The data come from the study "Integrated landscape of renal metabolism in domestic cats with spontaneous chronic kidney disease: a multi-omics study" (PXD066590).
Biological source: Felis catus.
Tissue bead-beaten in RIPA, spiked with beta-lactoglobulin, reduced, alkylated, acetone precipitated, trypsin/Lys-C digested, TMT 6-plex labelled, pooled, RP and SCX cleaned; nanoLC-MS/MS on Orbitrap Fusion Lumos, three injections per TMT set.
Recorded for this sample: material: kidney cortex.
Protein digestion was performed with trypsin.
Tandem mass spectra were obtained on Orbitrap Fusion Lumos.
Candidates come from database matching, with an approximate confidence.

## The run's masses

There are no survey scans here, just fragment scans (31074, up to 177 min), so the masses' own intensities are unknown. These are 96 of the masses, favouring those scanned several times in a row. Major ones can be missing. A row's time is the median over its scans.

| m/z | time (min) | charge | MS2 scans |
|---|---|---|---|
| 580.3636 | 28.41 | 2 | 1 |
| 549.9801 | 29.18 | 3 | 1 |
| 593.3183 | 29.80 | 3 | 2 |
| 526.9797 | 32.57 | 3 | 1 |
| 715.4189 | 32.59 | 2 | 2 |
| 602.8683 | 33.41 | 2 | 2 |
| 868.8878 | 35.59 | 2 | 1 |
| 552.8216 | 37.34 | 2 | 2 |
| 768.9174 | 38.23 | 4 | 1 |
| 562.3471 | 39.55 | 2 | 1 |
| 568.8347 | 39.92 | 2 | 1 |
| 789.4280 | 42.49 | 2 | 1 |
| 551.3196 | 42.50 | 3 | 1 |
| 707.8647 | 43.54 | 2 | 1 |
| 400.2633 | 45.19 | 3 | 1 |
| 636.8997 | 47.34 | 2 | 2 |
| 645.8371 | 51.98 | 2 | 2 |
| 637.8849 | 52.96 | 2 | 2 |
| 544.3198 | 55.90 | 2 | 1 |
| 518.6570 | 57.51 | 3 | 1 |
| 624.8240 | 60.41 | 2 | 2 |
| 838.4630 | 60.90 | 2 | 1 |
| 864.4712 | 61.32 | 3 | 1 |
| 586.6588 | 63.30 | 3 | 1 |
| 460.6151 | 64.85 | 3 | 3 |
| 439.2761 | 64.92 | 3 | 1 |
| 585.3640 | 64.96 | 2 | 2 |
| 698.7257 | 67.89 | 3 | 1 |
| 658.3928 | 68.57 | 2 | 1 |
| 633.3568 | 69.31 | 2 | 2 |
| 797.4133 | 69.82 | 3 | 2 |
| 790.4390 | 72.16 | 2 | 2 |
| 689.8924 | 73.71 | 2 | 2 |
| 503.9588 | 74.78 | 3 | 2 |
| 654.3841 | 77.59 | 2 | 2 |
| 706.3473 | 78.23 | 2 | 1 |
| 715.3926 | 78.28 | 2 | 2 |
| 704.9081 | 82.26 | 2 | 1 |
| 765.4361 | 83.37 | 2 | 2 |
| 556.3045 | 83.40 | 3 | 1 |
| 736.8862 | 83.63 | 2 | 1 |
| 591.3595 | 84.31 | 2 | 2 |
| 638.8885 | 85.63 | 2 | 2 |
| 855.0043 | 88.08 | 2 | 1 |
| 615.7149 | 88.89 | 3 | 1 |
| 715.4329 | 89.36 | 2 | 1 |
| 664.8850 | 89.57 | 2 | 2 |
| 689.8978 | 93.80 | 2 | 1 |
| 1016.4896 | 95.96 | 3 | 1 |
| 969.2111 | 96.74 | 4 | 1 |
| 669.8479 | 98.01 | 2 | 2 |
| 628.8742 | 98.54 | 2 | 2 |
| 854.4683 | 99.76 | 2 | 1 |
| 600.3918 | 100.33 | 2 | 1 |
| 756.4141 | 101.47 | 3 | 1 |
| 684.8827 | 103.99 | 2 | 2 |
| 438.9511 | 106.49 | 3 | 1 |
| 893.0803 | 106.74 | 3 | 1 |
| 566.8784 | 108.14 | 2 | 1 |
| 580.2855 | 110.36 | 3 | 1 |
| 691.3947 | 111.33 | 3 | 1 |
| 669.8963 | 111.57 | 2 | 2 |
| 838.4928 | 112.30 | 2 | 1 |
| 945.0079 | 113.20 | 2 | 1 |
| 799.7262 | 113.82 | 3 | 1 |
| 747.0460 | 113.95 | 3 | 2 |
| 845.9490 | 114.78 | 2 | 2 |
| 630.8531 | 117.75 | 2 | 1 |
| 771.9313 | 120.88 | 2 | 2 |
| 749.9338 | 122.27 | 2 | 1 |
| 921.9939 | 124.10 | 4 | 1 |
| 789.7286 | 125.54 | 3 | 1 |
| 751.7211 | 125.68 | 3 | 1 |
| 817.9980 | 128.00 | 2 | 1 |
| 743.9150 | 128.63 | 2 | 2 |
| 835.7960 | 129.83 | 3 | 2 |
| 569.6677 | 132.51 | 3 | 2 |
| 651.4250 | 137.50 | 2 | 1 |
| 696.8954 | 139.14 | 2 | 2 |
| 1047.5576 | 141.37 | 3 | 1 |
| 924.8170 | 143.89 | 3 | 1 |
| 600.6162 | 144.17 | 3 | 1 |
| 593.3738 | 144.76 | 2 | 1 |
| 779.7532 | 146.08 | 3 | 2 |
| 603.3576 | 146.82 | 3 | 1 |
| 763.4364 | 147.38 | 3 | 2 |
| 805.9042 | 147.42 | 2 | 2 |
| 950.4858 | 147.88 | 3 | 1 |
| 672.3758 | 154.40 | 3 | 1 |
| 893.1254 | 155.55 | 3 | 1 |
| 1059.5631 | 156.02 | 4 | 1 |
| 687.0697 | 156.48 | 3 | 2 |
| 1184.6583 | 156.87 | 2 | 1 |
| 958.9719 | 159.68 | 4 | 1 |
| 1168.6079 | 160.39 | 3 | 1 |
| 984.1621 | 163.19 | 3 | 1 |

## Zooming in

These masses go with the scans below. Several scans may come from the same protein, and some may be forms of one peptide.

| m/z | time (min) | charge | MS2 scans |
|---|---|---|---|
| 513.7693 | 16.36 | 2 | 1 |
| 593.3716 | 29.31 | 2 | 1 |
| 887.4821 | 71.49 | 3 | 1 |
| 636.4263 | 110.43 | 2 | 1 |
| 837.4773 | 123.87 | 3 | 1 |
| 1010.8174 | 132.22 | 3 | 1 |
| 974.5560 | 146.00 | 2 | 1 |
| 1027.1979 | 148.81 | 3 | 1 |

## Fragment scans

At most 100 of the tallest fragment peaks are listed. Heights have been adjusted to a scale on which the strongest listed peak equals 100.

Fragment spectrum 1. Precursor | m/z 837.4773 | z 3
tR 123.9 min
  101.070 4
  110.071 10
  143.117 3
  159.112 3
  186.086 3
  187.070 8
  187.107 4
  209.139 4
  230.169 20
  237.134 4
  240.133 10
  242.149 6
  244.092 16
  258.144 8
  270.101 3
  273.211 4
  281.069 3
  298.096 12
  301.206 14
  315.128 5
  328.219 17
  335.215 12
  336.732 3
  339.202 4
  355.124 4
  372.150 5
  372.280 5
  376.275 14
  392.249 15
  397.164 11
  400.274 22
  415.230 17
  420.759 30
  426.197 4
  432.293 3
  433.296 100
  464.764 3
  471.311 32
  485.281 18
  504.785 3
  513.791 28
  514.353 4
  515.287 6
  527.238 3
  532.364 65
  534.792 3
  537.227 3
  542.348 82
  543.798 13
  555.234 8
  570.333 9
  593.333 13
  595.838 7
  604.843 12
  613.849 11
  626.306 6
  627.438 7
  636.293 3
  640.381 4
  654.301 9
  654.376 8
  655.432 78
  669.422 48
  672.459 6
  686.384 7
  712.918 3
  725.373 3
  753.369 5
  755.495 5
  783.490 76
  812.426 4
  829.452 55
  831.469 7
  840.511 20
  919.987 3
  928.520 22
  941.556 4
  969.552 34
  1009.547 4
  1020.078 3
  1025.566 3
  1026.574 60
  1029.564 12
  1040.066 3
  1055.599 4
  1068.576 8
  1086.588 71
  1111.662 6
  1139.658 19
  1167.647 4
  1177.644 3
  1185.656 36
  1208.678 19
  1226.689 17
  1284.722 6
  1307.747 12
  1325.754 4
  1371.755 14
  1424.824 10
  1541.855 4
Assignment: [+229.1629]-AVAALQGEGLSVVGTVC[+57.0215]HVGK[+229.1629] - confident
What each peak is: 101.07 imm. Q, 110.07 imm. H, 159.11 internal-SV-CO, 186.09 internal-QG, 187.07 internal-GE, 187.11 internal-SV, 209.14 internal-HV-CO, 230.17 whole tag, 237.13 internal-HV, 240.13 internal-GLS-H2O, 242.15 internal-LQ, 244.09 internal-GEG, 258.14 internal-GLS, 270.10 internal-C[+57.0215]H-CO, 273.21 a1, 298.10 internal-C[+57.0215]H, 301.21 b1, 315.13 internal-QGE, 335.22 y4(2+), 372.15 internal-QGEG, 372.28 a2, 376.28 y1, 397.16 internal-VC[+57.0215]H, 400.27 b2, 415.23 y5(2+), 433.30 y2, 464.76 y6(2+), 471.31 b3, 514.35 y3-H2O, 515.29 y7(2+), 532.36 y3, 534.79 y8-H2O(2+), 542.35 b4, 543.80 y8(2+), 593.33 y9(2+), 627.44 a5, 655.43 b5, 669.42 y4, 686.38 y11(2+), 755.50 a6, 783.49 b6, 812.43 y5-NH3, 829.45 y5, 831.47 p-H2O(3+), 840.51 b7, 919.99 y16-NH3(2+), 928.52 y6, 941.56 a8, 969.55 b8, 1009.55 b9-NH3, 1026.57 b9, 1029.56 y7, 1068.58 y8-H2O, 1086.59 y8, 1111.66 a10, 1139.66 b10, 1167.65 y9-H2O, 1185.66 y9, 1208.68 b11-H2O, 1226.69 b11, 1284.72 y10, 1307.75 b12-H2O, 1325.75 b12, 1371.76 y11, 1424.82 b13, 1541.86 y13

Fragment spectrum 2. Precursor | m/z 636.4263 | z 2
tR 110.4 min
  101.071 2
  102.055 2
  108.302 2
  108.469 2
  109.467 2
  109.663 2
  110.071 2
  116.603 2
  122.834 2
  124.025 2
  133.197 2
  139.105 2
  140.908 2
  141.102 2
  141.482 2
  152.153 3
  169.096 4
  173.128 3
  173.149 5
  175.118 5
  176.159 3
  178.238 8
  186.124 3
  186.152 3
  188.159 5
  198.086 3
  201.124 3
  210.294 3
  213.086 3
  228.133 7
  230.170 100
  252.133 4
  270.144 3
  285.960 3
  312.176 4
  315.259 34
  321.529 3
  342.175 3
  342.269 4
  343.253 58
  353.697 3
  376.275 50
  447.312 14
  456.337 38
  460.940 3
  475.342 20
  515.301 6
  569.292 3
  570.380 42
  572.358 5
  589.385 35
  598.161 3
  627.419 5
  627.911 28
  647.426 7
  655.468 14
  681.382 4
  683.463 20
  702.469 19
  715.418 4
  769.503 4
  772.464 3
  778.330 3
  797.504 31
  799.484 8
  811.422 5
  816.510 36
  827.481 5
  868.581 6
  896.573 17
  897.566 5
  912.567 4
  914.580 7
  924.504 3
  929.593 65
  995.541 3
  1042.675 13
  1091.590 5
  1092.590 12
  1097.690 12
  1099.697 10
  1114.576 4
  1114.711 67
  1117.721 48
Assignment: [+229.1629]-ILNINVK[+229.1629] - confident
What each peak is: 228.13 internal-LN, 230.17 whole tag, 315.26 a1, 342.18 internal-NIN, 343.25 b1, 376.28 y1, 456.34 b2, 475.34 y2, 570.38 b3, 572.36 y3-NH3, 589.39 y3, 627.42 p-H2O(2+), 627.91 p-NH3(2+), 655.47 a4, 683.46 b4, 702.47 y4, 797.50 b5, 799.48 y5-NH3, 816.51 y5, 868.58 a6, 896.57 b6, 912.57 y6-NH3, 929.59 y6

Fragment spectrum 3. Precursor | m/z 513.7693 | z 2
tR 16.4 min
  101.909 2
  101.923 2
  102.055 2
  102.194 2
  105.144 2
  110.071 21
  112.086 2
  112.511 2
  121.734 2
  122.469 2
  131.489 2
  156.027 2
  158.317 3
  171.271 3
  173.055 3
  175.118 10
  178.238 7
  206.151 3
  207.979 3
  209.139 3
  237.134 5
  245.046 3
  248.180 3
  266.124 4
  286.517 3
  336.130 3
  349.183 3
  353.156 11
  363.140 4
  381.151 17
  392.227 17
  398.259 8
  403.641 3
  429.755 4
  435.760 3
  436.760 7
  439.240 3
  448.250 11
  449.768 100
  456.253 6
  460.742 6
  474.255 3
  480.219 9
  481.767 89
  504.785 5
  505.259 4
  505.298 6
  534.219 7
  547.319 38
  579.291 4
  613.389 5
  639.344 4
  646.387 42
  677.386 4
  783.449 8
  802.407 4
Assignment: DGAHVVVSSR - confident
What each peak is: 110.07 imm. H, 112.09 imm. R-NH3, 173.06 b2, 175.12 y1, 266.12 internal-GAH, 349.18 y3, 353.16 a4, 363.14 b4-H2O, 381.15 b4, 392.23 y7(2+), 448.25 y4, 456.25 y9(2+), 480.22 b5, 505.26 p-NH3(2+), 547.32 y5, 579.29 b6, 646.39 y6, 783.45 y7

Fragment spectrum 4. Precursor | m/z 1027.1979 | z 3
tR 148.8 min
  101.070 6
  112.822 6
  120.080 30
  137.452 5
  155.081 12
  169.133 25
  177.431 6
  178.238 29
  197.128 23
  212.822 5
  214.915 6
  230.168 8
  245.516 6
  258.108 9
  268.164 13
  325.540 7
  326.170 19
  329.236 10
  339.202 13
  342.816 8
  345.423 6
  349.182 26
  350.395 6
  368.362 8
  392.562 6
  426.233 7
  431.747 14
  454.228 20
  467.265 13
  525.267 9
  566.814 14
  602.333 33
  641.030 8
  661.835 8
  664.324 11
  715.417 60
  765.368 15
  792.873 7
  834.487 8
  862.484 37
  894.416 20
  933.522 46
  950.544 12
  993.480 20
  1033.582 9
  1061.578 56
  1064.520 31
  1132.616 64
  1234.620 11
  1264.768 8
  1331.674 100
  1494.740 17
Assignment: [+229.1629]-VSGELFAQAPVEQYPGIAVETVTDSSR - confident
What each peak is: 101.07 imm. Q, 120.08 imm. F, 155.08 internal-PG, 169.13 internal-PV-CO, 197.13 internal-PV, 230.17 whole tag, 258.11 internal-EQ, 268.16 internal-APV, 326.17 internal-PVE, 329.24 b1, 339.20 internal-PGIA, 349.18 y3, 454.23 internal-PVEQ, 602.33 b4, 664.32 y6, 715.42 b5, 765.37 y7, 834.49 a6, 862.48 b6, 894.42 y8, 933.52 b7, 993.48 y9, 1033.58 a8, 1061.58 b8, 1064.52 y10, 1132.62 b9, 1234.62 y12, 1331.67 y13, 1494.74 y14

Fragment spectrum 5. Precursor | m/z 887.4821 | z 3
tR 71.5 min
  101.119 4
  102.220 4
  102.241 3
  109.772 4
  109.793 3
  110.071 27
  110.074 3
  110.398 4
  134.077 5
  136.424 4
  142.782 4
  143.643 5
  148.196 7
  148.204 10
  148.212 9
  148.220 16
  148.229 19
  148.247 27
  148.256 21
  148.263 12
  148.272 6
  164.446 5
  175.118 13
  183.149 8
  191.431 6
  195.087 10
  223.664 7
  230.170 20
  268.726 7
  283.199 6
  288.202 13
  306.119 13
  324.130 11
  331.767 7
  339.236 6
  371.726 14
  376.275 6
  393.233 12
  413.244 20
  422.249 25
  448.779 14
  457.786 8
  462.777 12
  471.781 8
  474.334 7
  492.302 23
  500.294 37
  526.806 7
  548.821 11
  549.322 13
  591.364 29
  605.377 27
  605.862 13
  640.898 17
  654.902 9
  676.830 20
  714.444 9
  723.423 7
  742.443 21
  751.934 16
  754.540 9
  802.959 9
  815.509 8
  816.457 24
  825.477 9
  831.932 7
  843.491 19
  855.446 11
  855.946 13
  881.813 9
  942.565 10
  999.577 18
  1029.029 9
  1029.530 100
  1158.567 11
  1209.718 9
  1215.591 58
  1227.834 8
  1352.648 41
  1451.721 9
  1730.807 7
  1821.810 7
Assignment: [+229.1629]-YVIHTVGPIVHGEPSASQAAELR - confident
What each peak is: 110.07 imm. H, 175.12 y1, 195.09 internal-HG, 230.17 whole tag, 288.20 y2, 306.12 internal-HGE-H2O, 324.13 internal-HGE, 371.73 b4(2+), 393.23 b1, 413.24 b5-H2O(2+), 422.25 b5(2+), 462.78 b6-H2O(2+), 471.78 b6(2+), 492.30 b2, 500.29 b7(2+), 548.82 b8(2+), 549.32 b8(2+) iso1, 605.38 b3, 654.90 b10(2+), 676.83 y13(2+), 714.44 a4, 723.42 b11(2+), 742.44 b4, 751.93 b12(2+), 816.46 b13(2+), 825.48 b5-H2O, 843.49 b5, 881.81 p-NH3(3+), 942.57 b6, 999.58 b7, 1029.53 y10, 1158.57 y11, 1209.72 b9, 1215.59 y12, 1352.65 y13, 1451.72 y14

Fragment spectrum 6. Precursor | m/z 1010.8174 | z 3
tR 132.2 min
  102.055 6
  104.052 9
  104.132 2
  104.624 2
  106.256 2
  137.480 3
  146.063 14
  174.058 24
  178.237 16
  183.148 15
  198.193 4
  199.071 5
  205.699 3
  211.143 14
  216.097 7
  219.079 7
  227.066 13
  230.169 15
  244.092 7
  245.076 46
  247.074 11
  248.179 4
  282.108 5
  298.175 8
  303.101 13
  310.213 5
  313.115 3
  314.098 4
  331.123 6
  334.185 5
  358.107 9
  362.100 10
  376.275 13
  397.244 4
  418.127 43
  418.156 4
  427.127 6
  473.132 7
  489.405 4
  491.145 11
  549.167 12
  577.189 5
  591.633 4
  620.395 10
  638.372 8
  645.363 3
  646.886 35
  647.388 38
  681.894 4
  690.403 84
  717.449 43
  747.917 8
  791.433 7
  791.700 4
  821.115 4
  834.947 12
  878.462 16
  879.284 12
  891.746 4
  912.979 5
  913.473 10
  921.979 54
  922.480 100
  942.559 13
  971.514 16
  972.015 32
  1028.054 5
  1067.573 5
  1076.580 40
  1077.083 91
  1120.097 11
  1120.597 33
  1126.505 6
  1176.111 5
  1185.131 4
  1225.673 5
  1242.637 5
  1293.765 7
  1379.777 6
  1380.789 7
Assignment: [+42.0106]-MEDMDQSPLVSSSSDSPPRPQPPFK[+229.1629] - confident
What each peak is: 102.06 imm. E, 104.05 imm. M, 146.06 a1, 174.06 b1, 183.15 internal-PL-CO, 211.14 internal-PL, 216.10 internal-QS, 219.08 internal-DM-CO, 227.07 internal-ED-H2O, 230.17 whole tag, 244.09 internal-DQ, 245.08 internal-ED, 247.07 internal-DM, 298.18 internal-SPL, 303.10 b2, 310.21 internal-PLV, 313.12 internal-DQS-H2O, 331.12 internal-DQS, 362.10 internal-DMD, 376.28 y1, 397.24 internal-SPLV, 418.13 b3, 491.15 internal-EDMD, 549.17 b4, 620.40 y3, 638.37 y9-NH3(2+), 646.89 y9(2+), 647.39 y9(2+) iso1, 681.89 y10-NH3(2+), 690.40 y10(2+), 717.45 y4, 747.92 y11(2+), 791.43 y12(2+), 834.95 y13(2+), 878.46 y14(2+), 879.28 b7, 912.98 y15-H2O(2+), 913.47 y15-NH3(2+), 921.98 y15(2+), 922.48 y15(2+) iso1, 942.56 y6, 971.51 y16(2+), 972.02 y16(2+) iso1, 1028.05 y17(2+), 1067.57 y18-H2O(2+), 1076.58 y18(2+), 1077.08 y18(2+) iso1, 1120.10 y19(2+)

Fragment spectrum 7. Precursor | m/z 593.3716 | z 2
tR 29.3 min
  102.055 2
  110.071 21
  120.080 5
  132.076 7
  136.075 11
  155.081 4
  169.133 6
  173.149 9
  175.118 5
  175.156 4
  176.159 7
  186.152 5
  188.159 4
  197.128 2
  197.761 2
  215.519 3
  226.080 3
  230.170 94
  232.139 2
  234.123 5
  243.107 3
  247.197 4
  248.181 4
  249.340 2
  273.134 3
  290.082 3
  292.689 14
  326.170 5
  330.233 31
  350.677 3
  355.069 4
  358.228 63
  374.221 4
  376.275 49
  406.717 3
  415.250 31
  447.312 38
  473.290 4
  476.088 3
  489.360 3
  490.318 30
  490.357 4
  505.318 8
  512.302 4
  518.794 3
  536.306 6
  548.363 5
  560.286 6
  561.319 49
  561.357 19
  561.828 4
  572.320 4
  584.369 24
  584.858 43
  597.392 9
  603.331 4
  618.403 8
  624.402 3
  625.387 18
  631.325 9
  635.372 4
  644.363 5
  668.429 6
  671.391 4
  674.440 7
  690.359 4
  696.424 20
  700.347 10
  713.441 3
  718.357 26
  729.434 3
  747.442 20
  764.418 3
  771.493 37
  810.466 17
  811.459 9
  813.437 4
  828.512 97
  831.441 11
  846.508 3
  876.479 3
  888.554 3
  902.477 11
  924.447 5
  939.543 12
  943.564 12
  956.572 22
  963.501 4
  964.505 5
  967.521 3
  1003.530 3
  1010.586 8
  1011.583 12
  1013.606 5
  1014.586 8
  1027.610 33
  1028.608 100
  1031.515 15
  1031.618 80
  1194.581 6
Assignment: [+229.1629]-QGPLANK[+229.1629] - confident
What each peak is: 230.17 whole tag, 330.23 a1, 358.23 b1, 376.28 y1, 415.25 b2, 473.29 y2-NH3, 490.32 y2, 512.30 b3, 561.36 y3, 584.37 p-H2O(2+), 584.86 p-NH3(2+), 597.39 a4, 625.39 b4, 668.43 a5, 674.44 y4, 696.42 b5, 771.49 y5, 810.47 b6, 828.51 y6
Probably co-isolated: [+229.1629]-ESGGASLAEYHAK[+229.1629], charge 3, m/z 593.32; its peaks: 447.31 y2, 560.29 b4, 631.33 b5, 718.36 b6, 831.44 b7, 876.48 y5, 902.48 b8, 1031.52 b9, 1194.58 b10

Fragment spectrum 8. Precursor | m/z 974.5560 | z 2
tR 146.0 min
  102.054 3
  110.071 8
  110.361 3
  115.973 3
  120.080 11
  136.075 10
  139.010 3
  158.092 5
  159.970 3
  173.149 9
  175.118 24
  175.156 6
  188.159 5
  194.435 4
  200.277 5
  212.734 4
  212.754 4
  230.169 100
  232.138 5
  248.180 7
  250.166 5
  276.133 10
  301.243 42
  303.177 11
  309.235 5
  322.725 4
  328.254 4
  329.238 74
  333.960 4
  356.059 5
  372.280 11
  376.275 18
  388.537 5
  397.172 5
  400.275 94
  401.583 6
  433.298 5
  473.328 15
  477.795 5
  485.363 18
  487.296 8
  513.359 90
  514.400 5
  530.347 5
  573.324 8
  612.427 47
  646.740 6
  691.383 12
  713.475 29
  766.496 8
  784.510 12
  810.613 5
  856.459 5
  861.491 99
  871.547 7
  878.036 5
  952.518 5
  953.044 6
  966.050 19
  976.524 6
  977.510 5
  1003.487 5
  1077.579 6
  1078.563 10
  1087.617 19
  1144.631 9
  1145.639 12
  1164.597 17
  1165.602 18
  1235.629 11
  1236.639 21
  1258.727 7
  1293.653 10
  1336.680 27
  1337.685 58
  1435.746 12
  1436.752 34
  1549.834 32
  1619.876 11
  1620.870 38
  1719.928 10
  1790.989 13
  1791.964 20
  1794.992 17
Assignment: [+229.1629]-VALVTASTDGIGFAIAGR - confident
What each peak is: 120.08 imm. F, 158.09 y1-NH3, 175.12 y1, 230.17 whole tag, 232.14 y2, 276.13 internal-GFA, 301.24 a1, 303.18 y3, 329.24 b1, 372.28 a2, 400.28 b2, 485.36 a3, 487.30 y5, 513.36 b3, 612.43 b4, 691.38 y7, 713.48 b5, 766.50 b6-H2O, 784.51 b6, 861.49 y9, 871.55 b7, 966.05 p-NH3(2+), 976.52 y10, 1077.58 y11, 1087.62 b9, 1144.63 b10, 1164.60 y12, 1165.60 y12 iso1, 1235.63 y13, 1336.68 y14, 1435.75 y15, 1619.88 y17

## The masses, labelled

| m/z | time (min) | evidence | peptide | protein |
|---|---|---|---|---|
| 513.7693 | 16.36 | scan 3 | DGAHVVVSSR | Dehydrogenase/reductase SDR family member 4 (A0ABI7ZW35) |
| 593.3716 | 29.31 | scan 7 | [+229.1629]-QGPLANK[+229.1629] | Dehydrogenase/reductase SDR family member 4 (A0ABI7ZW35) |
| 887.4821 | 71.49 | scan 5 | [+229.1629]-YVIHTVGPIVHGEPSASQAAELR | MACROD1 |
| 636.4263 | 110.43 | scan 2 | [+229.1629]-ILNINVK[+229.1629] | Dehydrogenase/reductase SDR family member 4 (A0ABI7ZW35) |
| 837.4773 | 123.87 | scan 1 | [+229.1629]-AVAALQGEGLSVVGTVC[+57.0215]HVGK[+229.1629] | Dehydrogenase/reductase SDR family member 4 (A0ABI7ZW35) |
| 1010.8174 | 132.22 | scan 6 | [+42.0106]-MEDMDQSPLVSSSSDSPPRPQPPFK[+229.1629] | RTN4 |
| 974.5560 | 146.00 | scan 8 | [+229.1629]-VALVTASTDGIGFAIAGR | Dehydrogenase/reductase SDR family member 4 (A0ABI7ZW35) |
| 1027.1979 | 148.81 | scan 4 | [+229.1629]-VSGELFAQAPVEQYPGIAVETVTDSSR | NECAP1 |

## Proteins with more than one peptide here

- Scans 1, 2, 3, 7 and 8: 5 peptides of Dehydrogenase/reductase SDR family member 4 (LOC101098145, A0ABI7ZW35). These scans cover residues 28-52, 56-65, 73-93 and 138-144 of its 307 residues.